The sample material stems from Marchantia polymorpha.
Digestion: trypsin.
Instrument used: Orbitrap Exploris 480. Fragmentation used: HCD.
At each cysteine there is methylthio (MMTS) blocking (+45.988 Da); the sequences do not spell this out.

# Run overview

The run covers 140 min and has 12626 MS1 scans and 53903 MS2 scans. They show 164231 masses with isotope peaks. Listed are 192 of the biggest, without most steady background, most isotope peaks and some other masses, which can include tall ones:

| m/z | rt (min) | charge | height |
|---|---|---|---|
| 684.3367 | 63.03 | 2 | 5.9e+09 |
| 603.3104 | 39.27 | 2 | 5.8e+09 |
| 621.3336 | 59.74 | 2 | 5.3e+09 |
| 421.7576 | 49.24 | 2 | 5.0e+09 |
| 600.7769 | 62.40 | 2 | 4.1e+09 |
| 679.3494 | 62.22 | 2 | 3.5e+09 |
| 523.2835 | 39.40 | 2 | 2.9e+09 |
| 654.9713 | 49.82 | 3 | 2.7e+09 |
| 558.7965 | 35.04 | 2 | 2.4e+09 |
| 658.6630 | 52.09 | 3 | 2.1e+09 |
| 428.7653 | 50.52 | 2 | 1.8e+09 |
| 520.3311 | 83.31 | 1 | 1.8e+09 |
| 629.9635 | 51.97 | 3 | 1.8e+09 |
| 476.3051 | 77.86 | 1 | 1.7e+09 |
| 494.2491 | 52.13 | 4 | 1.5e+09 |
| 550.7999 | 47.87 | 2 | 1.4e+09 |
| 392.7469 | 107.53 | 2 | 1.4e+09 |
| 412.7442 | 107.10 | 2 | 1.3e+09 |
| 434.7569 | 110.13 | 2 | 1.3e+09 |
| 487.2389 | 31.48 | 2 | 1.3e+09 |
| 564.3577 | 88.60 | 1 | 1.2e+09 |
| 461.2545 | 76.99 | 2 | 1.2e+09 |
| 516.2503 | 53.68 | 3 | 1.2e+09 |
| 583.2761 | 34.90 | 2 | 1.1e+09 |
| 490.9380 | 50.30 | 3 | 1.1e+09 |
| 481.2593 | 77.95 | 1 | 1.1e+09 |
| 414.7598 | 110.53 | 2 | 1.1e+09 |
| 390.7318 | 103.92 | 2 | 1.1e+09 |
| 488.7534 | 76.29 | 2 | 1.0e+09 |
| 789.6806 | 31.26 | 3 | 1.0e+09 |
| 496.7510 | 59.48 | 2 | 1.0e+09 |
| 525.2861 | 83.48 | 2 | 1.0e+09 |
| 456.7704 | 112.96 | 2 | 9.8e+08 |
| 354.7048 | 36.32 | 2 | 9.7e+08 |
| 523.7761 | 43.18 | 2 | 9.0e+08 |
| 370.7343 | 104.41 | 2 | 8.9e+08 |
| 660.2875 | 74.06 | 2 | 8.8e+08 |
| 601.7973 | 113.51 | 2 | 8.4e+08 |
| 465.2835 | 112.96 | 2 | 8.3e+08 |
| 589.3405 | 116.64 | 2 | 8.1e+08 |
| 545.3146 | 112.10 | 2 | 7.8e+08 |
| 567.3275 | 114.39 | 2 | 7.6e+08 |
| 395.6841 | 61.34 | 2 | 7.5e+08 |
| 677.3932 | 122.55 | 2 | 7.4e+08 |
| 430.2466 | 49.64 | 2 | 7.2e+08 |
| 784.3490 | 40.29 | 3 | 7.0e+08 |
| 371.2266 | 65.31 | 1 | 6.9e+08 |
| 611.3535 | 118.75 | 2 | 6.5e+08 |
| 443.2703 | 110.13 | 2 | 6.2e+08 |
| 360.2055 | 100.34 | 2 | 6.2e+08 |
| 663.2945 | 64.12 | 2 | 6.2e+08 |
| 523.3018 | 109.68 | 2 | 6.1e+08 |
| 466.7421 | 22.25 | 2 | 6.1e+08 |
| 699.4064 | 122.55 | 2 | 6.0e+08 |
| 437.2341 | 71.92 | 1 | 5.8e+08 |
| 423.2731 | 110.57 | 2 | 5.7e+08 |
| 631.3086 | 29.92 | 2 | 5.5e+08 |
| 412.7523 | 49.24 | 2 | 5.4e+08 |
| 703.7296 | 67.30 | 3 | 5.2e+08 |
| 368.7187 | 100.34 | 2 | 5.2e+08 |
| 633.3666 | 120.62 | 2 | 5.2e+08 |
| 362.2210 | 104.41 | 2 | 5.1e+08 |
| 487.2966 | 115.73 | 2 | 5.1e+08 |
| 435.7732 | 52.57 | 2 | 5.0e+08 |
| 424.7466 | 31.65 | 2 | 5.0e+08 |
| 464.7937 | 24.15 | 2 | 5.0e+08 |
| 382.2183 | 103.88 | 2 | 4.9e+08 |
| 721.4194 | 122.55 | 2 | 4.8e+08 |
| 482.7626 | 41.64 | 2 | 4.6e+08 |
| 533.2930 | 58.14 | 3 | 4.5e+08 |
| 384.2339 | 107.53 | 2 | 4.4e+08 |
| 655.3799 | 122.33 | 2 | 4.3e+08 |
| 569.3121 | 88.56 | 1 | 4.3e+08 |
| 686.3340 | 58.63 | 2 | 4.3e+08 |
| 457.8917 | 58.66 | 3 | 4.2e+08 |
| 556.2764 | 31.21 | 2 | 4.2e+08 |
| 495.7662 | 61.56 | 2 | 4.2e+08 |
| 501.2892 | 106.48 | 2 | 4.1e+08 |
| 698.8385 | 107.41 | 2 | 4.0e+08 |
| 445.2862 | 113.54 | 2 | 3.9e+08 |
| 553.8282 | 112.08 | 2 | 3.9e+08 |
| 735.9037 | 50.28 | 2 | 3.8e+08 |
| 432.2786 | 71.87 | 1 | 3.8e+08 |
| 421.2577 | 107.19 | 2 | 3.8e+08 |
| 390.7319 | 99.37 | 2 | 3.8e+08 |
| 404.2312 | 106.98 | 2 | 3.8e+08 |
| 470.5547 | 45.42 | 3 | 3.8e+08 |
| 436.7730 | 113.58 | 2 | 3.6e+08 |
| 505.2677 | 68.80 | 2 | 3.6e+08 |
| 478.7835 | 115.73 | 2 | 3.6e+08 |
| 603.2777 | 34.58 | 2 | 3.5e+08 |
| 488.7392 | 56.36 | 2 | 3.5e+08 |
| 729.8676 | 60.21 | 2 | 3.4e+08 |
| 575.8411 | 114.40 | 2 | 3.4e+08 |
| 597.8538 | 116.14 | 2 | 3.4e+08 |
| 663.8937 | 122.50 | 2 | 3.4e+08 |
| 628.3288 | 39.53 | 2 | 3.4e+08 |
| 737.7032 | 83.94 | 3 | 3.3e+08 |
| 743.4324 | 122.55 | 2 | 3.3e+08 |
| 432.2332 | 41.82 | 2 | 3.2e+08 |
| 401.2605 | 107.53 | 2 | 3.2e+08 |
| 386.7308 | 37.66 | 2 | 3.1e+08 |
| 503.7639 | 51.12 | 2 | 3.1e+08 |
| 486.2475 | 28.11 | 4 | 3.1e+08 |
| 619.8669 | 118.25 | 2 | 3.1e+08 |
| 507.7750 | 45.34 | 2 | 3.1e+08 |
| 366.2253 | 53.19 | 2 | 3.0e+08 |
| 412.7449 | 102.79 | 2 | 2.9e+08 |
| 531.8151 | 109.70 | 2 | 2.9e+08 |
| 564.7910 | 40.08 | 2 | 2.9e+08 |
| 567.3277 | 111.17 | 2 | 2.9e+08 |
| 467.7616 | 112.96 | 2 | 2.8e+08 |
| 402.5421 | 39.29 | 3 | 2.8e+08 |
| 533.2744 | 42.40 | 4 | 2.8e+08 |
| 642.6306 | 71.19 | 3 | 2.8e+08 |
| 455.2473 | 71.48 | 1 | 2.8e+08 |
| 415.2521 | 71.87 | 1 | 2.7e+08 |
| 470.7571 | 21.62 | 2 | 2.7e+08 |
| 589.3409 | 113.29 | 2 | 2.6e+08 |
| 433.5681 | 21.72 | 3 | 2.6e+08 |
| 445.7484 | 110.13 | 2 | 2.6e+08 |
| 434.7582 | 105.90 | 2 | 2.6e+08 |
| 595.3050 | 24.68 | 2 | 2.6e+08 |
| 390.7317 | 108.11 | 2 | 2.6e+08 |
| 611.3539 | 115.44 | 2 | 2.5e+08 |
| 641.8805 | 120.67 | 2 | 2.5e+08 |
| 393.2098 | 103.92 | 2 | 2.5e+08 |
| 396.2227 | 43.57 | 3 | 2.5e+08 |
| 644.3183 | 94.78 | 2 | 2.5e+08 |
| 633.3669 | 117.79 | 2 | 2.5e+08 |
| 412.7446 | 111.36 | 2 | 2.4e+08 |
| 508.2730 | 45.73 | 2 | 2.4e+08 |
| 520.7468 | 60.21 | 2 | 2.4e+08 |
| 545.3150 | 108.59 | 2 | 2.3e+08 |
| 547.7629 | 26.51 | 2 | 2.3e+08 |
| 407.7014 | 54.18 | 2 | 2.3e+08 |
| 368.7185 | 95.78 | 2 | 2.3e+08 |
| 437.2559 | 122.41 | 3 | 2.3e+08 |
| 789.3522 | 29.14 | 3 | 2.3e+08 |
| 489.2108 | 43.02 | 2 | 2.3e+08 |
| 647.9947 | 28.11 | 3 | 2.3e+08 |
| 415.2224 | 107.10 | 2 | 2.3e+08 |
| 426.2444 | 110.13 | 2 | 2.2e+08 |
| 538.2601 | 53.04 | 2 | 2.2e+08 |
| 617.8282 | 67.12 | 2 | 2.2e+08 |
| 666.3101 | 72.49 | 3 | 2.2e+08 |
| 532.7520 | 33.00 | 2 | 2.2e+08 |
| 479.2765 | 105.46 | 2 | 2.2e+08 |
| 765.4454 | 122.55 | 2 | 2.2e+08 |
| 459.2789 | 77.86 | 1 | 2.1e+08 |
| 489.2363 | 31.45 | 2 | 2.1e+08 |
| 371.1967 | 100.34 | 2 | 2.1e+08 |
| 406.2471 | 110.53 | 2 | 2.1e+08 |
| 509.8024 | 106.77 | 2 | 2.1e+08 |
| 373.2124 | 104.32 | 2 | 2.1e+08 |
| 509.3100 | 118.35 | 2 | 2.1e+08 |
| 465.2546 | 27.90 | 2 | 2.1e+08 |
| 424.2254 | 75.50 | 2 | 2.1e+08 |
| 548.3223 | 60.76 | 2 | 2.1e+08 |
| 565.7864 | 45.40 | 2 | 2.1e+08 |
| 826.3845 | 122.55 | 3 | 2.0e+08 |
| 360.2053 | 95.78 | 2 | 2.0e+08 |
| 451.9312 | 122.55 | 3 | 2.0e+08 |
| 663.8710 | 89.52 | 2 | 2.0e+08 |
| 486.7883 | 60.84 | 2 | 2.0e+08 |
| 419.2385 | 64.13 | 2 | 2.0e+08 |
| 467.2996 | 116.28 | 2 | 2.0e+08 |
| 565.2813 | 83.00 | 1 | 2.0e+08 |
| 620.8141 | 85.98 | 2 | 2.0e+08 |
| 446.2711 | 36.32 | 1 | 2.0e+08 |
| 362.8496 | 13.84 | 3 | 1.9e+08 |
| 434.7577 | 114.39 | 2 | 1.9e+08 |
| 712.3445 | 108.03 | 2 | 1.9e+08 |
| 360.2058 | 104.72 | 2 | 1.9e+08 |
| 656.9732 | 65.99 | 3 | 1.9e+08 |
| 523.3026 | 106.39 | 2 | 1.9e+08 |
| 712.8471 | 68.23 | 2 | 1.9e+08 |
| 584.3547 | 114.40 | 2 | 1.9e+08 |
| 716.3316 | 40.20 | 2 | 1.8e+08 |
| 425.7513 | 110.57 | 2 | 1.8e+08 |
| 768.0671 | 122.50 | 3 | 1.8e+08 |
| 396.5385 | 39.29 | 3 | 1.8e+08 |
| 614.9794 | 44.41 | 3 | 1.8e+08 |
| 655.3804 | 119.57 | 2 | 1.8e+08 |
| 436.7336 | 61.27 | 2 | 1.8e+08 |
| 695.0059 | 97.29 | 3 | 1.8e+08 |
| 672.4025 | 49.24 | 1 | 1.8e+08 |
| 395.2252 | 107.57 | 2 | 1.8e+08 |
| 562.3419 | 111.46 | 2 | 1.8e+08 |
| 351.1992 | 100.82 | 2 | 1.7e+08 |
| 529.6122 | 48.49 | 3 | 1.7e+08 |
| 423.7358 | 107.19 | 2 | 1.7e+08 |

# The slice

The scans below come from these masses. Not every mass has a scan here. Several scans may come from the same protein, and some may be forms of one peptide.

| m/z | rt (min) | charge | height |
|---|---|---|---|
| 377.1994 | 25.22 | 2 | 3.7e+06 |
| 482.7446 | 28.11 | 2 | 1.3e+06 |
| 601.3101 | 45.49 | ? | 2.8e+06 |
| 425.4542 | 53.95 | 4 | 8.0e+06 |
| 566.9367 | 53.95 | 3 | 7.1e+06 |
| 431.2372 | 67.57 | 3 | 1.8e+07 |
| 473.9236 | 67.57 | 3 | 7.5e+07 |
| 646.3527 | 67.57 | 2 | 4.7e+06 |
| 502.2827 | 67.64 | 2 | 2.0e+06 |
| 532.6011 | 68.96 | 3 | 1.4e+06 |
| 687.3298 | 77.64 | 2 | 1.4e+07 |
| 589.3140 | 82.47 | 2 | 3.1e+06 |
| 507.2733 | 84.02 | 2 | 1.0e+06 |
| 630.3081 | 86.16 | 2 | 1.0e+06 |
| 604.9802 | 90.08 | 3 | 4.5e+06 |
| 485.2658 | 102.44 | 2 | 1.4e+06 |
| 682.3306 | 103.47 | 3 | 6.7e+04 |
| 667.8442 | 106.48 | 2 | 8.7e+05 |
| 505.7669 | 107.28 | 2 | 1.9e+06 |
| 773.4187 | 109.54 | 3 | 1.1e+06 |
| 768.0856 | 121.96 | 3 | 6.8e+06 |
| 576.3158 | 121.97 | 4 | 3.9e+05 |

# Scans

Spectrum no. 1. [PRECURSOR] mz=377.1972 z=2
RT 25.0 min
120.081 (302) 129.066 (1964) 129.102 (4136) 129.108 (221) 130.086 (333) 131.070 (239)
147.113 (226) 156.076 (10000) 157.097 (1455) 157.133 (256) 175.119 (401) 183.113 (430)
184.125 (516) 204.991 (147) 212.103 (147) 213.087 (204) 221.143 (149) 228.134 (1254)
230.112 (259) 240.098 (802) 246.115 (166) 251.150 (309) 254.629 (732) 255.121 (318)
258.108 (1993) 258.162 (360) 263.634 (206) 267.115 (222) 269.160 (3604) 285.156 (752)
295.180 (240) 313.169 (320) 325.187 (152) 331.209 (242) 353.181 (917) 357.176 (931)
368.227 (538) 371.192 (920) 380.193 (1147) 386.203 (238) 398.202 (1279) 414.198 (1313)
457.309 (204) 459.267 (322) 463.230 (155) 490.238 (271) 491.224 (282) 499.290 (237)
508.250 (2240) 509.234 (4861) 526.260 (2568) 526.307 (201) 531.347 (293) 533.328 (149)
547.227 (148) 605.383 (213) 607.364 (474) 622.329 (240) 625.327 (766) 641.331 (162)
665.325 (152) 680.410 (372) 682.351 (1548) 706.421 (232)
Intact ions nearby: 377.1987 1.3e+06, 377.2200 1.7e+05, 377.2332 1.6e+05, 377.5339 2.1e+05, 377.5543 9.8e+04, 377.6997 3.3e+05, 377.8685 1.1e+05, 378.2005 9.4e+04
Ions assigned:
- y1+, 156.076
- y4-NH3+, 509.234
- int. GV-CO, 129.102
- y2+, 269.160
- y4+, 526.260
- y4-H2O+, 508.250
- int. QE, 258.108
- b2+, 129.066
- y6+, 682.351
- int. GV, 157.097
- int. GVQE, 414.198
- y3+, 398.202
- b3+, 228.134
- y3-H2O+, 380.193
- int. VQE, 357.176
- int. QEI, 371.192
- int. QEI-H2O, 353.181
- int. QE-H2O, 240.098
- y5+, 625.327
- int. GVQ, 285.156
- y4-H2O++, 254.629
- y5++, 313.169
- y4-NH3++, 255.121
- y2-H2O+, 251.150
- int. QE-CO, 230.112
- y4++, 263.634
- y6-NH3+, 665.325
Suggested sequence: AGVQEIH
ID confidence: very strong, 99%
Not ruled out: nothing close
Source protein: Plasma membrane ATPase (Mp_4g02970, A0AAF6B5Q0)

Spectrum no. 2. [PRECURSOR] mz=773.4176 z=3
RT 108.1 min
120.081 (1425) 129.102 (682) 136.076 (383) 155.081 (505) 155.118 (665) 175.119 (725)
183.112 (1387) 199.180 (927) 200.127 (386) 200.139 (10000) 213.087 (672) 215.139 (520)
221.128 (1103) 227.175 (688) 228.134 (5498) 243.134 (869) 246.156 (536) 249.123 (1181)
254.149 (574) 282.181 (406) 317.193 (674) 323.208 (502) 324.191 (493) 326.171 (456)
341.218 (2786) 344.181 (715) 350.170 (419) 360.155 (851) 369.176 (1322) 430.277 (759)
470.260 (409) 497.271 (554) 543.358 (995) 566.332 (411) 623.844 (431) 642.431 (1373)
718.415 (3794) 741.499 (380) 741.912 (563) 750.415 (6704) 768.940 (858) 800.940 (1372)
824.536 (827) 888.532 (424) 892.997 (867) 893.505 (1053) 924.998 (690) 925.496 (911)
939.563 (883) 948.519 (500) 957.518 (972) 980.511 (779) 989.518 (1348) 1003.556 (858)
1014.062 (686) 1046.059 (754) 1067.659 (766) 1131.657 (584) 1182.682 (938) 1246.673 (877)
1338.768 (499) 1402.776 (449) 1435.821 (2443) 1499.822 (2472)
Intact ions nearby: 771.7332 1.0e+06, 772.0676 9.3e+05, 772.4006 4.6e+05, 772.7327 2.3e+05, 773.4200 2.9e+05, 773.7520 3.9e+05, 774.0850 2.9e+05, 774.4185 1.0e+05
Ions assigned:
- a2+, 200.139
- y14++, 750.415
- b2+, 228.134
- y14-CH4SO++, 718.415
- b3+, 341.218
- y14+, 1499.822
- y14-CH4SO+, 1435.821
- immonium F, 120.081
- y6+, 642.431
- y15++, 800.940
- y18++, 989.518
- int. PGVD, 369.176
- int. TF, 249.123
- int. TF-CO, 221.128
- y17-CH4SO++ 13C, 893.505
- y5+, 543.358
- y18-CH4SO++, 957.518
- y11-CH4SO+, 1182.682
- int. LI-CO, 199.180
- y17++ 13C, 925.496
- y9-CH4SO+, 939.563
- y11+, 1246.673
- int. IE, 243.134
- y17-CH4SO++, 892.997
- y15-CH4SO++, 768.940
- y9+, 1003.556
- y8-CH4SO+, 824.536
- y18-H2O++, 980.511
- y10-CH4SO+, 1067.659
- y4+, 430.277
- y19++, 1046.059
- y1+, 175.119
- int. IET, 344.181
- y17++, 924.998
- int. LI, 227.175
- y19-CH4SO++, 1014.062
- y3+, 317.193
- y10+, 1131.657
- int. PGV, 254.149
- int. PGVDK, 497.271
- y2+, 246.156
- int. IE-CO, 215.139
- int. PG, 155.081
- b3-H2O+, 323.208
- y13-CH4SO+, 1338.768
- b3-NH3+, 324.191
- int. IET-H2O, 326.171
- y13+, 1402.776
- y11++, 623.844
- y8+, 888.532
- int. TFT, 350.170
- y10++, 566.332
- b4+, 470.260
- y7+, 741.499
Suggested sequence: NLIETFTPGVDKDM(ox)VVLLAAR
ID confidence: very strong, 99%
Not ruled out: nothing close
Source protein: Plasma membrane ATPase (Mp_4g02970, A0AAF6B5Q0)

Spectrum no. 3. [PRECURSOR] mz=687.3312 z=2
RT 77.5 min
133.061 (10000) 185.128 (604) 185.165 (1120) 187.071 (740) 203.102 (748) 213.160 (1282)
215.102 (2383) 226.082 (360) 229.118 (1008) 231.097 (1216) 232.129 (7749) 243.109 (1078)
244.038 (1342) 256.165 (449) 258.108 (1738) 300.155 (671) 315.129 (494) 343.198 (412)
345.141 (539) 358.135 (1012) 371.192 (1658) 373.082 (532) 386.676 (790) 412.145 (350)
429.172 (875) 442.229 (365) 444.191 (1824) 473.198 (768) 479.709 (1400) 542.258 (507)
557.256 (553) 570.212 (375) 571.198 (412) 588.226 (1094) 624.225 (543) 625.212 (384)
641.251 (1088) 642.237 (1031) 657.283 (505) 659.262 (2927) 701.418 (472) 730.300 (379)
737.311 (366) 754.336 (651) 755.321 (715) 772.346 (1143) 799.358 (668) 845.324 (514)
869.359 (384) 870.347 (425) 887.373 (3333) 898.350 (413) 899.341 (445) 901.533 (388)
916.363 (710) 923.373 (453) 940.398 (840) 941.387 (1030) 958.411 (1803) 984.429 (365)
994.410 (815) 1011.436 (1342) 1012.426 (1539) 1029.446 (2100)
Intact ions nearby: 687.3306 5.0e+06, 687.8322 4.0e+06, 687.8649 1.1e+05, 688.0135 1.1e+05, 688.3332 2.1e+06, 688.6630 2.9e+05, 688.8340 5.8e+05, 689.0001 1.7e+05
Ions assigned:
- y1+, 133.061
- y2+, 232.129
- b8+, 887.373
- b6+, 659.262
- y2-NH3+, 215.102
- b10+, 1029.446
- b9+, 958.411
- int. DAA, 258.108
- int. AIDA, 371.192
- b10-NH3+, 1012.426
- b10-H2O+, 1011.436
- int. IV, 213.160
- b2+, 231.097
- b7+, 772.346
- int. IV-CO, 185.165
- b5+, 588.226
- b6-H2O+, 641.251
- int. NQ, 243.109
- b6-NH3+, 642.237
- b9-NH3+, 941.387
- int. NQD, 358.135
- int. ID, 229.118
- int. NQDA, 429.172
- b9-H2O+, 940.398
- b4+, 473.198
- a2+, 203.102
- int. DA, 187.071
- b7-NH3+, 755.321
- int. DAI, 300.155
- b7-H2O+, 754.336
- int. AI, 185.128
- b3+, 345.141
- int. QDA, 315.129
- int. AAI, 256.165
- b8-NH3+, 870.347
- b5-NH3+, 571.198
- b8-H2O+, 869.359
- b5-H2O+, 570.212
Suggested sequence: TENQDAIDAAIVN
ID confidence: very strong, 99%
Not ruled out: nothing close
Source protein: Plasma membrane ATPase (Mp_4g02970, A0AAF6B5Q0)

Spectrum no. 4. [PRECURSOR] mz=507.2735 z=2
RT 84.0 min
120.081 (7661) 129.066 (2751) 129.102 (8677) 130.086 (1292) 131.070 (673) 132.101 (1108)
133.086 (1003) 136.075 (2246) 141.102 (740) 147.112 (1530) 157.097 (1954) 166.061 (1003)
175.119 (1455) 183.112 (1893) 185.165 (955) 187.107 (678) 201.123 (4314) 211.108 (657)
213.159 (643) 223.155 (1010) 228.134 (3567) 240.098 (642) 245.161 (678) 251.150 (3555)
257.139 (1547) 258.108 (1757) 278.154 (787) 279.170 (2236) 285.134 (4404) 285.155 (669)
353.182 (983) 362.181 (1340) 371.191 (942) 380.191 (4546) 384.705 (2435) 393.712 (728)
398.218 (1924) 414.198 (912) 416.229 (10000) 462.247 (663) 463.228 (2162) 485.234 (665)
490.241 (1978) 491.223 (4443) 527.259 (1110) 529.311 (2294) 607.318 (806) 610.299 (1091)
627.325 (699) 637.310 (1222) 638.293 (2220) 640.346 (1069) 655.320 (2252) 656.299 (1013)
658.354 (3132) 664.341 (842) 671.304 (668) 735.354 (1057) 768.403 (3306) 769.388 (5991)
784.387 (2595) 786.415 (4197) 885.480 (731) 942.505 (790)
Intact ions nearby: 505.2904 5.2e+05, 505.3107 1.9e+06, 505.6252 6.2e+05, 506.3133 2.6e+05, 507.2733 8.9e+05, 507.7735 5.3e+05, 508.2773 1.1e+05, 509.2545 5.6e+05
Against scan 1, this peptide measures about 260.15 Da heavier. The peaks in common include scan 1's b2+ and b3+. Moved by the same mass, divided by the ion's charge: that scan's y1+ to 416.229 (y3+ here), y2+ to 529.311 (y4+ here), y3+ to 658.354 (y5+ here), y4+ to 786.415 (y6+ here), y4++ to 393.712 (y6++ here).
Ions assigned:
- y3+, 416.229
- immonium F, 120.081
- y6-NH3+, 769.388
- int. EIH, 380.191
- y6+, 786.415
- b3+, 228.134
- y6-H2O+, 768.403
- y5+, 658.354
- b2+, 129.066
- y6-H2O++, 384.705
- y4+, 529.311
- y2+, 279.170
- y3-H2O+, 398.218
- int. EIH-H2O, 362.181
- int. EIHF, 527.259
- y1+, 132.101
- y5-H2O+, 640.346
- int. QEI-H2O, 353.182
- int. QEI, 371.191
- int. GVQE, 414.198
- y8+, 942.505
- y7+, 885.480
- y6++, 393.712
- int. GVQ, 285.155
- b5+, 485.234
Suggested sequence: AGVQEIHFL
ID confidence: very strong, 99%
Not ruled out: nothing close
Source protein: Plasma membrane ATPase (Mp_4g02970, A0AAF6B5Q0)

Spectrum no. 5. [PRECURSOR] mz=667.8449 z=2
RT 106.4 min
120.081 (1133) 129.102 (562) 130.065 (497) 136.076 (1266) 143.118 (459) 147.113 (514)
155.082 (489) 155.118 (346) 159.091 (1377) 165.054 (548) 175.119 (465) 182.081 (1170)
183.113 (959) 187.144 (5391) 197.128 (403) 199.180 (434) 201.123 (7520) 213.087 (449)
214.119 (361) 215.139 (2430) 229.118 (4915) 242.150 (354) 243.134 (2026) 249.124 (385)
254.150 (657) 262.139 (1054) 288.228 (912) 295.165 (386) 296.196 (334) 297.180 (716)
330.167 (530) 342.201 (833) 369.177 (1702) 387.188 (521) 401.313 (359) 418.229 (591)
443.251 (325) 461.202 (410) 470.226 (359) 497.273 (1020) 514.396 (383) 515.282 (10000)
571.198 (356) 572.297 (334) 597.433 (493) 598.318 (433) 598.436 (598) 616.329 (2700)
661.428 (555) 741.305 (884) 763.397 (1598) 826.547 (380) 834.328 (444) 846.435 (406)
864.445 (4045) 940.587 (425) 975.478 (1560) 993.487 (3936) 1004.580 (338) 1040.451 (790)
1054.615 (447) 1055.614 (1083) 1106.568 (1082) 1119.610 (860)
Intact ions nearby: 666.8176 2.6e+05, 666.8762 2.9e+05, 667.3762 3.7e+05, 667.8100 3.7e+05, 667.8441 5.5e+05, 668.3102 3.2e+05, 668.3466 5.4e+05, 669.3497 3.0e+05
Ions assigned:
- y5+, 515.282
- a2+, 201.123
- b2+, 229.118
- y8+, 864.445
- y9+, 993.487
- y6+, 616.329
- int. IE-CO, 215.139
- int. IE, 243.134
- int. PGVD, 369.177
- y7+, 763.397
- y9-H2O+, 975.478
- immonium F, 120.081
- y10+, 1106.568
- y2+, 262.139
- y5-H2O+, 497.273
- b3+, 342.201
- int. PGV, 254.150
- y4+, 418.229
- y1-H2O+, 129.102
- y1+, 147.113
- int. PG, 155.082
- y6-H2O+, 598.318
- y8-H2O+, 846.435
- int. TF, 249.124
- b5+, 572.297
Suggested sequence: N(deam)LIETFTPGVDK
ID confidence: very strong, 98%
Not ruled out: nothing close
Source protein: Plasma membrane ATPase (Mp_4g02970, A0AAF6B5Q0)

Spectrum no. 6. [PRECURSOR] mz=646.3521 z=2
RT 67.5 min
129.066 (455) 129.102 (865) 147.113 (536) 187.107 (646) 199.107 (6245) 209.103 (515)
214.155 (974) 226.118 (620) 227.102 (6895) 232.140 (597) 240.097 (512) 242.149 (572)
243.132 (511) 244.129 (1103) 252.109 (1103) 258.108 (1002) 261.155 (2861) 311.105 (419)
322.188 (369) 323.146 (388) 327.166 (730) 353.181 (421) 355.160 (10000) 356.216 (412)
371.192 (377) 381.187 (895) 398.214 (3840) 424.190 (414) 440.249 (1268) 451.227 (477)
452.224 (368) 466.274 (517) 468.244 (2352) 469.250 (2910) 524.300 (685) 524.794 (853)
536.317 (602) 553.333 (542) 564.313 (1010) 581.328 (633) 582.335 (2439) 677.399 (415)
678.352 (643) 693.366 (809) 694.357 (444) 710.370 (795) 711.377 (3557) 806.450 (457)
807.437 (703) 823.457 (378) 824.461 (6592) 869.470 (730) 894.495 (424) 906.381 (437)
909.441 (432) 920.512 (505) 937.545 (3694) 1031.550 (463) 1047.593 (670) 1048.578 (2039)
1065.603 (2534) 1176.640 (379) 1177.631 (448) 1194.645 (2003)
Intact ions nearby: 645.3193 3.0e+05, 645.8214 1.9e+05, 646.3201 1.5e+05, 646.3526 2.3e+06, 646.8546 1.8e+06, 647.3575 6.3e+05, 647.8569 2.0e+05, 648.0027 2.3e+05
Ions assigned:
- b3+, 355.160
- b2+, 227.102
- y7+, 824.461
- a2+, 199.107
- y3+, 398.214
- y8+, 937.545
- y6+, 711.377
- y4+, 469.250
- y2+, 261.155
- y9+, 1065.603
- y5+, 582.335
- b4+, 468.244
- y9-NH3+, 1048.578
- y10+, 1194.645
- a4+, 440.249
- y2-NH3+, 244.129
- int. HN, 252.109
- int. EQ, 258.108
- int. QI-CO, 214.155
- y3-NH3+, 381.187
- y1-H2O+, 129.102
- y9-NH3++, 524.794
- y6-H2O+, 693.366
- b6+, 710.370
- a3+, 327.166
- y7-NH3+, 807.437
- y9-H2O++, 524.300
- y9-H2O+, 1047.593
- b5+, 581.328
- int. QI, 242.149
- a5+, 553.333
- y1+, 147.113
- int. AH, 209.103
- int. EQ-H2O, 240.097
- int. LE, 243.132
- y8-NH3+, 920.512
- int. ELAH, 451.227
- b9+, 1031.550
- y7-H2O+, 806.450
- y6-NH3+, 694.357
- b8+, 894.495
- int. EQI-H2O, 353.181
- int. ILE, 356.216
- int. AHN, 323.146
- y10-H2O+, 1176.640
- b7+, 823.457
- int. EQI, 371.192
- int. LAH, 322.188
- y4-NH3+, 452.224
Suggested sequence: PEQILELAHNK
ID confidence: very strong, 99%
Not ruled out: nothing close
Source protein: Plasma membrane ATPase (Mp_4g02970, A0AAF6B5Q0)

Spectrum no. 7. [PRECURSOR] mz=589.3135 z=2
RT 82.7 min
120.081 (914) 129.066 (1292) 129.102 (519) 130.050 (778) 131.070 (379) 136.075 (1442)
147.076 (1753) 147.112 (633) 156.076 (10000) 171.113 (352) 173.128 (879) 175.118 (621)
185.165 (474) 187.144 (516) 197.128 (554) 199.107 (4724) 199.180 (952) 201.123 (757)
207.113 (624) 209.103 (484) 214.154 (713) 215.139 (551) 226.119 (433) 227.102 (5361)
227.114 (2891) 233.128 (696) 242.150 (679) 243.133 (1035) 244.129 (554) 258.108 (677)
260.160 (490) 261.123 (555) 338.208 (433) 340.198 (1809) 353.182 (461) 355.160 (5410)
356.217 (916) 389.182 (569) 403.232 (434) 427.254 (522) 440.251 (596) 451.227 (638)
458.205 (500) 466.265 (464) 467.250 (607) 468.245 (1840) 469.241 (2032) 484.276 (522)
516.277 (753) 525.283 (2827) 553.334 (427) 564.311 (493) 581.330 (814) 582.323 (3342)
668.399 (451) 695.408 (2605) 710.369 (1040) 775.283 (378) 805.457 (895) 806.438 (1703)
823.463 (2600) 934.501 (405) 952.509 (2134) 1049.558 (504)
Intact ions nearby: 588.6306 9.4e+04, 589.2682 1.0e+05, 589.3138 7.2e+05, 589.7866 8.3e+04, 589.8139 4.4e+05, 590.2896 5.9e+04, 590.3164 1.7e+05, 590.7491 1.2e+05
Ions assigned:
- y1+, 156.076
- b4+, 355.160
- int. PE, 227.102
- int. PE-CO, 199.107
- y5+, 582.323
- y2+, 227.114
- y9++, 525.283
- y6+, 695.408
- y7+, 823.463
- y8+, 952.509
- y4+, 469.241
- y8-NH3++, 468.245
- y3+, 340.198
- y7-NH3+, 806.438
- b2+, 129.066
- int. PEQILE, 710.369
- int. LE, 243.133
- int. ILE, 356.217
- y7-H2O+, 805.457
- int. PEQIL, 581.330
- y9-H2O++, 516.277
- int. QI-CO, 214.154
- int. QI, 242.150
- int. EQ, 258.108
- y4-H2O+, 451.227
- int. LE-CO, 215.139
- int. EQIL, 484.276
- int. LELA, 427.254
- y9+, 1049.558
- y5-H2O+, 564.311
- y2-H2O+, 209.103
- y7-H2O++, 403.232
- b3+, 226.119
- int. ILE-H2O, 338.208
Suggested sequence: GAPEQILELAH
ID confidence: very strong, 99%
Not ruled out: nothing close
Source protein: Plasma membrane ATPase (Mp_4g02970, A0AAF6B5Q0)

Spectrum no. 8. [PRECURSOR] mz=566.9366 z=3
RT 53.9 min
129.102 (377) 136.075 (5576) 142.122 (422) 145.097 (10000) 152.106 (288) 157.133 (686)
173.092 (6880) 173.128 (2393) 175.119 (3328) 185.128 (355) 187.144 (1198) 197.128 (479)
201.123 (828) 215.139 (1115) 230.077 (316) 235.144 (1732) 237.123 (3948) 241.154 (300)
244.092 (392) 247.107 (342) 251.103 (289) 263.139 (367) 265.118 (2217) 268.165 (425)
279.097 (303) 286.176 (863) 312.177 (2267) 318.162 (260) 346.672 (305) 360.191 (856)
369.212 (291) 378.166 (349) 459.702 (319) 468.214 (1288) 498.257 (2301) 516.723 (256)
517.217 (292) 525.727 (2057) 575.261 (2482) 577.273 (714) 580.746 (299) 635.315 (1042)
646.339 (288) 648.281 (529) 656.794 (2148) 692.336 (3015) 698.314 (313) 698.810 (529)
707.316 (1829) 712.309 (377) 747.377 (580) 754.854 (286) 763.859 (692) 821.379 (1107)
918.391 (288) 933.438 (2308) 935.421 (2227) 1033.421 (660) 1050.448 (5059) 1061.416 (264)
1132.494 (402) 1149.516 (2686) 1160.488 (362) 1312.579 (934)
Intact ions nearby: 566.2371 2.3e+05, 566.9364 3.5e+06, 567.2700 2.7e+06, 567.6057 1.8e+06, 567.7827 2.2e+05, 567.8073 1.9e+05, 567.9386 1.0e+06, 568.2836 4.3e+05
Ions assigned:
- a2+, 145.097
- b2+, 173.092
- immonium Y, 136.075
- y8+, 1050.448
- int. TY-CO, 237.123
- y1+, 175.119
- y5+, 692.336
- y9+, 1149.516
- y9++, 575.261
- y3+, 498.257
- y2+, 312.177
- y7+, 935.421
- int. TY, 265.118
- y10++, 656.794
- y8++, 525.727
- y11++, 707.316
- int. YV-CO, 235.144
- y7++, 468.214
- int. LT-CO, 187.144
- int. LT, 215.139
- y6+, 821.379
- y4+, 635.315
- y10+, 1312.579
- b3+, 286.176
- y12++, 763.859
- int. AL-CO, 157.133
- y8-NH3+, 1033.421
- y10-NH3++, 648.281
- y11-NH3++, 698.810
- int. LT-H2O, 197.128
- b3-H2O+, 268.165
- y9-NH3+, 1132.494
- int. NE, 244.092
- int. YV, 263.139
- int. AL, 185.128
- int. YVD, 378.166
- int. TY-H2O, 247.107
- y7-NH3++, 459.702
- int. DN, 230.077
- y11-H2O++, 698.314
- y5++, 346.672
- y8-NH3++, 517.217
- b4-H2O+, 369.212
- y7-NH3+, 918.391
- y12-H2O++, 754.854
- y4++, 318.162
- y8-H2O++, 516.723
Suggested sequence: TALTYVDNEGHWHR
ID confidence: very strong, 99%
Not ruled out: nothing close
Source protein: Plasma membrane ATPase (Mp_4g02970, A0AAF6B5Q0)

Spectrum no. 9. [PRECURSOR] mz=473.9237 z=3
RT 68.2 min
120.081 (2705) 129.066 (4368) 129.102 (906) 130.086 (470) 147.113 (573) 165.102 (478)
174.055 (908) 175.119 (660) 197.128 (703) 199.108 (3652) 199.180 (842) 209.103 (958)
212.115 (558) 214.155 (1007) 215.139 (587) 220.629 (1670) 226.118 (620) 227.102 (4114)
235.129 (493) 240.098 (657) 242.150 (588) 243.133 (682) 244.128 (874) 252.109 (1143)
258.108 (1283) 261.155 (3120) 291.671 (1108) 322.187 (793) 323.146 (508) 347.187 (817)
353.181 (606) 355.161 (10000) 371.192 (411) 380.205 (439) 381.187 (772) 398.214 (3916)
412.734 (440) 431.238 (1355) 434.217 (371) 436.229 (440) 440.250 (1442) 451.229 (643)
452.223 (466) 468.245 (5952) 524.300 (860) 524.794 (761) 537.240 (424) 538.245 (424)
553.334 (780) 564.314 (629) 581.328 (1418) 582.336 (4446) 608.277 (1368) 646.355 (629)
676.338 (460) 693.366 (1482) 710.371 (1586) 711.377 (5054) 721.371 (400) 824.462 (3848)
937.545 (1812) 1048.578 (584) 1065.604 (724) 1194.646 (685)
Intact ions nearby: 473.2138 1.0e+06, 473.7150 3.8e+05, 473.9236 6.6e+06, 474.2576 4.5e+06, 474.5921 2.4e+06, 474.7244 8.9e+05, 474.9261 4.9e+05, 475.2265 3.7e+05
Compared with scan 6, this peptide measures about 128.06 Da heavier. The two peak together, so the shorter may have broken off the longer in the ion source. Shared peaks include scan 6's y2+, y3+, y5+, y6+, y7+, y8+, y9+ and y10+. Moved by the same mass: that scan's b2+ to 355.161 (b4+ here).
Ions assigned:
- b4+, 355.161
- precursor-NH3+++, 468.245
- y6+, 711.377
- y5+, 582.336
- b2+, 129.066
- int. PE, 227.102
- y3+, 398.214
- y7+, 824.462
- int. PE-CO, 199.108
- y2+, 261.155
- y8+, 937.545
- int. PEQILE, 710.371
- y6-H2O+, 693.366
- int. PEQIL, 581.328
- y11+++, 431.238
- int. EQ, 258.108
- int. HN, 252.109
- y5++, 291.671
- int. QI-CO, 214.155
- int. AH, 209.103
- y1-H2O+, 129.102
- y2-NH3+, 244.128
- y9-H2O++, 524.300
- y6-H2O++, 347.187
- int. LAH, 322.187
- y3-NH3+, 381.187
- y9-NH3++, 524.794
- y9+, 1065.604
- y10+, 1194.646
- int. LE, 243.133
- int. EQ-H2O, 240.098
- int. ELAH, 451.229
- y11++, 646.355
- b3+, 226.118
- int. EQI-H2O, 353.181
- int. QI, 242.150
- int. LE-CO, 215.139
- y9-NH3+, 1048.578
- y1+, 147.113
- int. AHN, 323.146
- y4++, 235.129
- y1-NH3+, 130.086
- y4-NH3+, 452.223
- int. LAHN, 436.229
- y7++, 412.734
- y3-H2O+, 380.205
- int. EQI, 371.192
Suggested sequence: GAPEQILELAHNK
ID confidence: very strong, 99%
Not ruled out: nothing close
Source protein: Plasma membrane ATPase (Mp_4g02970, A0AAF6B5Q0)

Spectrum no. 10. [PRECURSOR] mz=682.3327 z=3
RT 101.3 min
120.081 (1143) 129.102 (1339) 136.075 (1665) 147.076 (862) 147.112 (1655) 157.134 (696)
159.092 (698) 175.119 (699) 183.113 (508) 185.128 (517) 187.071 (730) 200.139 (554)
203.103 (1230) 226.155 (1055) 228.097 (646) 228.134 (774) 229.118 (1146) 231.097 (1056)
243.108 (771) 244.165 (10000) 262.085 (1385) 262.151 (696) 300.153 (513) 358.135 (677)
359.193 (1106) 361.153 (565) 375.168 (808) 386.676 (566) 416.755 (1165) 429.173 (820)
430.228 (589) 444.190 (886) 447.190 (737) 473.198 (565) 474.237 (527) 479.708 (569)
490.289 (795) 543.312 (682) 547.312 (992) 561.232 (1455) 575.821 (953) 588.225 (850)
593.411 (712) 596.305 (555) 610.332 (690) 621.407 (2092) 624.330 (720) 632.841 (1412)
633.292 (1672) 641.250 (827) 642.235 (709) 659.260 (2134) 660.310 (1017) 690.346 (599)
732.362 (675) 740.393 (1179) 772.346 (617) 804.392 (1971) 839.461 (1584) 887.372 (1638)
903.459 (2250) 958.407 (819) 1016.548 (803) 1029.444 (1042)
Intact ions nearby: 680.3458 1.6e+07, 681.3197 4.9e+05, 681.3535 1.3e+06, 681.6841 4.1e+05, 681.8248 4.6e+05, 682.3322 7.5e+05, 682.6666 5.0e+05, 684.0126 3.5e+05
Compared with scan 3, this peptide measures about 671.33 Da heavier. The peaks in common include that scan's b2+, b4+, b5+, b6+, b7+, b8+, b9+ and b10+. Moved by the same mass: that scan's y1+ to 804.392 (y7+ here), y2+ to 903.459 (y8+ here).
Ions assigned:
- y2+, 244.165
- y8+, 903.459
- b6+, 659.260
- y7+, 804.392
- y1+, 147.112
- b8+, 887.372
- y8-CH4SO+, 839.461
- int. NM(ox), 262.085
- y1-H2O+, 129.102
- a2+, 203.103
- y7-CH4SO+, 740.393
- int. ID, 229.118
- y3+, 359.193
- b2+, 231.097
- y2-H2O+, 226.155
- b10+, 1029.444
- b5+, 588.225
- b6-H2O+, 641.250
- int. NQDA, 429.173
- b9+, 958.407
- int. NM(ox)L, 375.168
- y9+, 1016.548
- int. NQ, 243.108
- int. M(ox)LAD, 447.190
- int. DA, 187.071
- b6-NH3+, 642.235
- int. AI-CO, 157.134
- y5+, 543.312
- int. NQD, 358.135
- b7+, 772.346
- y6+, 690.346
- y4+, 430.228
- b4+, 473.198
- int. VNM(ox), 361.153
- int. IVNM(ox), 474.237
- int. AI, 185.128
- int. DAI, 300.153
Suggested sequence: TENQDAIDAAIVNM(ox)LADPK
ID confidence: very strong, 99%
Not ruled out: nothing close
Source protein: Plasma membrane ATPase (Mp_4g02970, A0AAF6B5Q0)

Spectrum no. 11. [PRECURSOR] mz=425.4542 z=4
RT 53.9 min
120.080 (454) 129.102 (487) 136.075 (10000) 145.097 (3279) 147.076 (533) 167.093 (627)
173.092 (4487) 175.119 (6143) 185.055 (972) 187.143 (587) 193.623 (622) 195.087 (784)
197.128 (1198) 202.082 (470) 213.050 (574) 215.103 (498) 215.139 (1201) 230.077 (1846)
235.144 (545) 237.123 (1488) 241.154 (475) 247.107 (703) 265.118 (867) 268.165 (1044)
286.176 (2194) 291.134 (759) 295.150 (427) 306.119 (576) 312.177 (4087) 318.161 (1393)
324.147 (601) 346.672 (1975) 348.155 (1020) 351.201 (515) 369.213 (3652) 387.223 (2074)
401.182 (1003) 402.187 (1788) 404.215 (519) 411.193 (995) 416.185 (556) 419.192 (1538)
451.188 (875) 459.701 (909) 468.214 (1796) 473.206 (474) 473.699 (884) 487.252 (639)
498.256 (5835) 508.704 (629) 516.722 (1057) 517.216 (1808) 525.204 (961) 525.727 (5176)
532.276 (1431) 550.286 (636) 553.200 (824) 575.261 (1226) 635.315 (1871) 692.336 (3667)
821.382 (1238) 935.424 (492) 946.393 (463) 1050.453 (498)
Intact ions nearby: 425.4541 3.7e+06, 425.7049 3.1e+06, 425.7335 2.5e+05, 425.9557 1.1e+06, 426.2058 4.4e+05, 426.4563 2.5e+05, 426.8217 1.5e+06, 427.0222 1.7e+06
The same neutral mass as scan 8, in a different charge state and at about the same time. Recurring here: that scan's y5+, y5++, y6+, y7+, y7++, y8+, y8++ and y9++.
Ions assigned:
- immonium Y, 136.075
- y1+, 175.119
- y3+, 498.256
- y8++, 525.727
- b2+, 173.092
- y2+, 312.177
- y5+, 692.336
- b4-H2O+, 369.213
- a2+, 145.097
- b3+, 286.176
- b4+, 387.223
- y5++, 346.672
- y4+, 635.315
- int. DN, 230.077
- y8-NH3++, 517.216
- y7++, 468.214
- y6-H2O++, 402.187
- int. TY-CO, 237.123
- b5-H2O+, 532.276
- y4++, 318.161
- y6+, 821.382
- y9++, 575.261
- int. LT, 215.139
- int. LT-H2O, 197.128
- y8-H2O++, 516.722
- b3-H2O+, 268.165
- y6++, 411.193
- y7-NH3++, 459.701
- int. TY, 265.118
- int. GH, 195.087
- int. TY-H2O, 247.107
- b5+, 550.286
- int. GH-CO, 167.093
- int. HW, 324.147
- int. LT-CO, 187.143
- y8+, 1050.453
- int. VD, 215.103
- y7+, 935.424
- int. DN-CO, 202.082
- y2-NH3+, 295.150
Suggested sequence: TALTYVDNEGHWHR
ID confidence: very strong, 99%
Not ruled out: nothing close
Source protein: Plasma membrane ATPase (Mp_4g02970, A0AAF6B5Q0)

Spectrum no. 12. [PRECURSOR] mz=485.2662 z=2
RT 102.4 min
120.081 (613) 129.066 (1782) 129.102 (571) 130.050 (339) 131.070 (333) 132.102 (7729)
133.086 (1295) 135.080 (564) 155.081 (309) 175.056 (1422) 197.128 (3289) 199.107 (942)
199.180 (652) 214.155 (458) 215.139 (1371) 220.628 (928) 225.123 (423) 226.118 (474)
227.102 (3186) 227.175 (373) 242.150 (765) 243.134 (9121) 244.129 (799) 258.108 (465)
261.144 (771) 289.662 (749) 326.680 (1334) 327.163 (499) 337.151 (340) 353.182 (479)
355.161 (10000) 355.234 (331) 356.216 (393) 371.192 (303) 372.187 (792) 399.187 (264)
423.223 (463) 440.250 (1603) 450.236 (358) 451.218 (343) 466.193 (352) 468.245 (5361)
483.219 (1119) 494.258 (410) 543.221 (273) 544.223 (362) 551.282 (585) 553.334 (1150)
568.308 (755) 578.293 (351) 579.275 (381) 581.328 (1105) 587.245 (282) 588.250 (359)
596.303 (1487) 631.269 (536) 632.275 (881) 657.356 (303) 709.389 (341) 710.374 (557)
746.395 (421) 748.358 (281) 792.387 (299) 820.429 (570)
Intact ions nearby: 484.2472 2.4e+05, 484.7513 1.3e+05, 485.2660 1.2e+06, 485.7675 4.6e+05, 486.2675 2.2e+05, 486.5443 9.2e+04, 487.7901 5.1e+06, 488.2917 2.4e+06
Relative to scan 7, the neutral mass is about 208.09 Da lighter. The peaks in common include that scan's b2+, b3+ and b4+. Moved by the same mass: that scan's y3+ to 132.102 (y1+ here), y4+ to 261.144 (y2+ here).
Ions assigned:
- b4+, 355.161
- y2-H2O+, 243.134
- y1+, 132.102
- int. PEQI, 468.245
- int. PE, 227.102
- b2+, 129.066
- b6+, 596.303
- b5+, 483.219
- int. PEQIL, 581.328
- int. PE-CO, 199.107
- y2+, 261.144
- int. QI, 242.150
- a6+, 568.308
- int. IL-CO, 199.180
- int. PEQILE, 710.374
- int. EQI-H2O, 353.182
- b3+, 226.118
- int. EQ, 258.108
- int. QI-CO, 214.155
- y3-H2O+, 356.216
- b6-NH3+, 579.275
- int. IL, 227.175
- b5-NH3+, 466.193
- b6-H2O+, 578.293
- b7+, 709.389
- b4-H2O+, 337.151
- int. QIL, 355.234
- int. EQI, 371.192
Suggested sequence: GAPEQILEL
ID confidence: very strong, 99%
Not ruled out: nothing close
Source protein: Plasma membrane ATPase (Mp_4g02970, A0AAF6B5Q0)

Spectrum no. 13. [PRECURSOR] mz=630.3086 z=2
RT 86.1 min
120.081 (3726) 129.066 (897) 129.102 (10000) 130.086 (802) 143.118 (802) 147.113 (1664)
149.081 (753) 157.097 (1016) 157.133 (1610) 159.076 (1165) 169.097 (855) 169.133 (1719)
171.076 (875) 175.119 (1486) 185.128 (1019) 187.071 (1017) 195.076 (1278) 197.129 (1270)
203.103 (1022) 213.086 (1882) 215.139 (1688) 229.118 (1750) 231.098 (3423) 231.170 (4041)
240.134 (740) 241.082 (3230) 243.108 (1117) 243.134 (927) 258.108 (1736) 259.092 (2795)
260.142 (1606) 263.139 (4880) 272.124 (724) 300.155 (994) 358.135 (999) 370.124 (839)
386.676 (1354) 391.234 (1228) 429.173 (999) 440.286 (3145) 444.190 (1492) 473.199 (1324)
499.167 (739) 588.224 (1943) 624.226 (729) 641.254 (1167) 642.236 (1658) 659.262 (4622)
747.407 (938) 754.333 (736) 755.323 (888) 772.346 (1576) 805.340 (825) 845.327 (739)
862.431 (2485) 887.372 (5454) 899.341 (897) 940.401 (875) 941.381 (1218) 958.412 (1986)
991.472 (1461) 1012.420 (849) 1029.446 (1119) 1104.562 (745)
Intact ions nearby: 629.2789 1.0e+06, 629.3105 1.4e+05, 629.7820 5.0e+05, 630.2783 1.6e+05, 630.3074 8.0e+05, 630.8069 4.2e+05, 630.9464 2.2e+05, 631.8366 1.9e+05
Relative to scan 3, the neutral mass is about 114.05 Da lighter. Recurring here: that scan's b2+, b4+, b5+, b6+, b7+, b8+, b9+ and b10+.
Ions assigned:
- b8+, 887.372
- b6+, 659.262
- y2+, 231.170
- b2+, 231.098
- b9+, 958.412
- b5+, 588.224
- b2-H2O+, 213.086
- int. DAA, 258.108
- b6-NH3+, 642.236
- b7+, 772.346
- b4+, 473.199
- b9-NH3+, 941.381
- b6-H2O+, 641.254
- b10+, 1029.446
- a2+, 203.103
- int. NQDA, 429.173
- int. NQD, 358.135
- int. DAI, 300.155
- b7-NH3+, 755.323
- b9-H2O+, 940.401
- b10-NH3+, 1012.420
- b7-H2O+, 754.333
Suggested sequence: TENQDAIDAAIV
ID confidence: very strong, 99%
Not ruled out: nothing close
Source protein: Plasma membrane ATPase (Mp_4g02970, A0AAF6B5Q0)

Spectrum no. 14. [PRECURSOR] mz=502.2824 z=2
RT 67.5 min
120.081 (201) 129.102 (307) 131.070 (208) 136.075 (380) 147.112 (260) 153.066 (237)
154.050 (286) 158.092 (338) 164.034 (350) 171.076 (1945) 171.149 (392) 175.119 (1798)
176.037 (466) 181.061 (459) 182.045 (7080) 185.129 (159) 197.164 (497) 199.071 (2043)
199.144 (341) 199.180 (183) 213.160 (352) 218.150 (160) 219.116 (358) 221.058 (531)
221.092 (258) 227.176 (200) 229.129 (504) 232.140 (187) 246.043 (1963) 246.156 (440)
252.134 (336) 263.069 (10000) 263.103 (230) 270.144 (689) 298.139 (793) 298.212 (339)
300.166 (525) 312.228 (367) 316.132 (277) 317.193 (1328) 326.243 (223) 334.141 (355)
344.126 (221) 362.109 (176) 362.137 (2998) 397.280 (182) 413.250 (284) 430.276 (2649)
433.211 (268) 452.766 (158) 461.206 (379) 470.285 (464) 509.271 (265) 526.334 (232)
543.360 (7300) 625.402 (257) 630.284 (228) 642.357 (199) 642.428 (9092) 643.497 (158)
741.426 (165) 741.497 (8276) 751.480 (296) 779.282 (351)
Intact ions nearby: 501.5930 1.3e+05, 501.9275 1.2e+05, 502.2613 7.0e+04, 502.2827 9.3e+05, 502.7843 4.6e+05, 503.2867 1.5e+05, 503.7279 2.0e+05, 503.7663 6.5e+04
Relative to scan 2, the neutral mass is about 1314.68 Da lighter. The peaks in common include scan 2's y1+, y2+, y3+, y4+, y5+, y6+ and y7+.
Ions assigned:
- b2+, 263.069
- y6+, 642.428
- y7+, 741.497
- y5+, 543.360
- b3+, 362.137
- y4+, 430.276
- b2-CH4SO+, 199.071
- y1+, 175.119
- y3+, 317.193
- b3-CH4SO+, 298.139
- y3-NH3+, 300.166
- y2-NH3+, 229.129
- precursor-CH4SO++, 470.285
- y2+, 246.156
- int. VV-CO, 171.149
- b4+, 461.206
- int. VVL, 312.228
- a3+, 334.141
- int. VL, 213.160
- int. VV, 199.144
- int. LLA, 298.212
- y1-NH3+, 158.092
- y4-NH3+, 413.250
- a4+, 433.211
- y6-NH3+, 625.402
- y5-NH3+, 526.334
- int. VLL, 326.243
- b3-H2O+, 344.126
- int. LL, 227.176
- int. LL-CO, 199.180
- int. VLLA, 397.280
- int. LA, 185.129
Suggested sequence: DM(ox)VVLLAAR
ID confidence: very strong, 99%
Not ruled out: nothing close
Source protein: Plasma membrane ATPase (Mp_4g02970, A0AAF6B5Q0)

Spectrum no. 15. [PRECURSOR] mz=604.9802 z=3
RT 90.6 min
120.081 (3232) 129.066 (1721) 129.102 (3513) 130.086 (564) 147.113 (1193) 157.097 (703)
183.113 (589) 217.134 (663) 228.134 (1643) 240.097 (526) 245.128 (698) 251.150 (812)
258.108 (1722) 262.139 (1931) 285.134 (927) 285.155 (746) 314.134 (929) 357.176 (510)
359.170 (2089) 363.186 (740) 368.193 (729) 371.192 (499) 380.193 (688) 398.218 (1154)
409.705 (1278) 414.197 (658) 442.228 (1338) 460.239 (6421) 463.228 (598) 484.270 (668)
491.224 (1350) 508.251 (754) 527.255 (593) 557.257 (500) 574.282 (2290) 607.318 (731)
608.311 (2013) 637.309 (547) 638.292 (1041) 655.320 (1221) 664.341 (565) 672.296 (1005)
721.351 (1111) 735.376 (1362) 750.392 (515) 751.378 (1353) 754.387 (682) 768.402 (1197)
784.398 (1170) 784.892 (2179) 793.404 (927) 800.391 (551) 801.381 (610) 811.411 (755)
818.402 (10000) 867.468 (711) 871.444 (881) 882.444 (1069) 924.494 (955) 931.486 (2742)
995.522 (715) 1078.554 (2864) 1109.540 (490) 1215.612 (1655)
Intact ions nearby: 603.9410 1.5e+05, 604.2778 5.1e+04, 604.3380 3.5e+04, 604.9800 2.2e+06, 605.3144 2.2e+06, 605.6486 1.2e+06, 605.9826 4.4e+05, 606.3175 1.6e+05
Relative to scan 4, this peptide measures about 799.39 Da heavier. Recurring here: that scan's b2+ and b3+. Shifted by that mass, divided by the ion's charge: scan 4's y1+ to 931.486 (y8+ here), y2+ to 1078.554 (y9+ here), y3+ to 1215.612 (y10+ here), y6++ to 793.404 (y13++ here).
Ions assigned:
- y7+, 818.402
- y4+, 460.239
- y1-H2O+, 129.102
- immonium F, 120.081
- y9+, 1078.554
- y8+, 931.486
- y5+, 574.282
- y13-NH3++, 784.892
- int. PFN, 359.170
- y10++, 608.311
- y2+, 262.139
- int. QE, 258.108
- b2+, 129.066
- y10+, 1215.612
- b3+, 228.134
- b7+, 735.376
- y4-H2O+, 442.228
- y7++, 409.705
- y1+, 147.113
- y13-H2O++, 784.398
- int. IHF, 398.218
- y6+, 721.351
- b8+, 882.444
- int. PFNPTD, 672.296
- int. PTD, 314.134
- y13++, 793.404
- int. HF, 285.134
- y15++, 871.444
- int. IH, 251.150
- int. QEIH, 508.251
- int. GVQ, 285.155
- y3+, 363.186
- b7++, 368.193
- b9+, 995.522
- int. GV, 157.097
- int. PF, 245.128
- int. EIH, 380.193
- int. PF-CO, 217.134
- int. GVQE, 414.197
- y7-NH3+, 801.381
- y1-NH3+, 130.086
- y7-H2O+, 800.391
- int. QE-H2O, 240.097
- int. VQE, 357.176
- y5-NH3+, 557.257
- int. QEI, 371.192
Suggested sequence: AGVQEIHFLPFNPTDK
ID confidence: very strong, 99%
Not ruled out: nothing close
Source protein: Plasma membrane ATPase (Mp_4g02970, A0AAF6B5Q0)

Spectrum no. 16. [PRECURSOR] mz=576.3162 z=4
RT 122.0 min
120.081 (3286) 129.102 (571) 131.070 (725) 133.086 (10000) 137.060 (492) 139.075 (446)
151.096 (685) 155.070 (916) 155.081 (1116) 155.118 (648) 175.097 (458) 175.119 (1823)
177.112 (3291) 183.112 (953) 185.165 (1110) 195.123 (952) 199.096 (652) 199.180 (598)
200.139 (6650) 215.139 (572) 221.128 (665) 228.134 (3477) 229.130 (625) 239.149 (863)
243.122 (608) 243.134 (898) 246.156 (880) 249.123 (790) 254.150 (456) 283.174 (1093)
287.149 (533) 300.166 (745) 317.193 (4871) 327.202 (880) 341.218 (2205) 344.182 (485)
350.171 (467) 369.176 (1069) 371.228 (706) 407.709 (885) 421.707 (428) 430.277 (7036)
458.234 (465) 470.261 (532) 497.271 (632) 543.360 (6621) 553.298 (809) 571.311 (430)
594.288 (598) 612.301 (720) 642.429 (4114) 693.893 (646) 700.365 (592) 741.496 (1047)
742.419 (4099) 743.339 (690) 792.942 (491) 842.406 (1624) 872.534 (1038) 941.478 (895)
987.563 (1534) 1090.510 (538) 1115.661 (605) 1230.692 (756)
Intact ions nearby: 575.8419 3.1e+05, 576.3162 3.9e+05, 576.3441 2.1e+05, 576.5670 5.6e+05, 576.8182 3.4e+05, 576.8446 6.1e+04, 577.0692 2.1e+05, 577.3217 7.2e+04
Against scan 2, this peptide measures about 16.00 Da lighter. Recurring here: that scan's b4+, y1+, y2+, y3+, y4+, y5+, y6+ and y7+. Shifted by that mass, divided by the ion's charge: scan 2's y8+ to 872.534, y9+ to 987.563, y10+ to 1115.661, y11+ to 1230.692, y14++ to 742.419.
Ions assigned:
- y4+, 430.277
- a2+, 200.139
- y5+, 543.360
- y3+, 317.193
- y6+, 642.429
- y14++, 742.419
- b2+, 228.134
- immonium F, 120.081
- b3+, 341.218
- y1+, 175.119
- y9+, 987.563
- int. PG, 155.081
- int. PGVD, 369.176
- y7+, 741.496
- y8+, 872.534
- int. IE, 243.134
- y2+, 246.156
- b5-H2O+, 553.298
- int. TF, 249.123
- y11+, 1230.692
- y3-NH3+, 300.166
- int. PGVDKD, 612.301
- int. TF-CO, 221.128
- y13++, 693.893
- int. PGVDK, 497.271
- y2-NH3+, 229.130
- y10+, 1115.661
- b6-H2O+, 700.365
- int. IE-CO, 215.139
- b4+, 470.261
- y15++, 792.942
- int. IET, 344.182
- int. TFT, 350.171
- int. PGV, 254.150
- b5+, 571.311
Suggested sequence: NLIETFTPGVDKDMVVLLAAR
ID confidence: very strong, 99%
Not ruled out: nothing close
Source protein: Plasma membrane ATPase (Mp_4g02970, A0AAF6B5Q0)

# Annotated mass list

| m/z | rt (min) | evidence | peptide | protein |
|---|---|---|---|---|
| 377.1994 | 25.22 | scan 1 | AGVQEIH | Plasma membrane ATPase (A0AAF6B5Q0) |
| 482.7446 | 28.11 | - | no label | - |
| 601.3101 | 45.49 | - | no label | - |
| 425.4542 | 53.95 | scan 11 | TALTYVDNEGHWHR | Plasma membrane ATPase (A0AAF6B5Q0) |
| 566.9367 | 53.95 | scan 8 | TALTYVDNEGHWHR | Plasma membrane ATPase (A0AAF6B5Q0) |
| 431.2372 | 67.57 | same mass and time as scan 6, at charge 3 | PEQILELAHNK | Plasma membrane ATPase (A0AAF6B5Q0) |
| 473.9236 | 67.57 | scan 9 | GAPEQILELAHNK | Plasma membrane ATPase (A0AAF6B5Q0) |
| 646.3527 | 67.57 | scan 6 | PEQILELAHNK | Plasma membrane ATPase (A0AAF6B5Q0) |
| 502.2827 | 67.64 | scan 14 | DM(ox)VVLLAAR | Plasma membrane ATPase (A0AAF6B5Q0) |
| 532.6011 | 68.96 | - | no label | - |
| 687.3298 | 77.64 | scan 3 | TENQDAIDAAIVN | Plasma membrane ATPase (A0AAF6B5Q0) |
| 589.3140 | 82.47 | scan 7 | GAPEQILELAH | Plasma membrane ATPase (A0AAF6B5Q0) |
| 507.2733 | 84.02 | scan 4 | AGVQEIHFL | Plasma membrane ATPase (A0AAF6B5Q0) |
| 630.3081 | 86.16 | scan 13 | TENQDAIDAAIV | Plasma membrane ATPase (A0AAF6B5Q0) |
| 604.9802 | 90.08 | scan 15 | AGVQEIHFLPFNPTDK | Plasma membrane ATPase (A0AAF6B5Q0) |
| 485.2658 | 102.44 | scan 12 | GAPEQILEL | Plasma membrane ATPase (A0AAF6B5Q0) |
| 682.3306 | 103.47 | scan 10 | TENQDAIDAAIVNM(ox)LADPK | Plasma membrane ATPase (A0AAF6B5Q0) |
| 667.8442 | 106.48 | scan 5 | N(deam)LIETFTPGVDK | Plasma membrane ATPase (A0AAF6B5Q0) |
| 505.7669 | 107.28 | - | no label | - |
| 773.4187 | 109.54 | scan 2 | NLIETFTPGVDKDM(ox)VVLLAAR | Plasma membrane ATPase (A0AAF6B5Q0) |
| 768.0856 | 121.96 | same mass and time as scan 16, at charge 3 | NLIETFTPGVDKDMVVLLAAR | Plasma membrane ATPase (A0AAF6B5Q0) |
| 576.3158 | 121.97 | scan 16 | NLIETFTPGVDKDMVVLLAAR | Plasma membrane ATPase (A0AAF6B5Q0) |

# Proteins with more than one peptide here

- Scans 1, 2, 3, 4, 5, 6, 7, 8, 9, 10, 11, 12, 13, 14, 15 and 16: 14 peptides of Plasma membrane ATPase (Mp_4g02970, A0AAF6B5Q0). These scans cover residues 350-370, 374-392, 396-411, 413-426 and 430-442 of its 954 residues.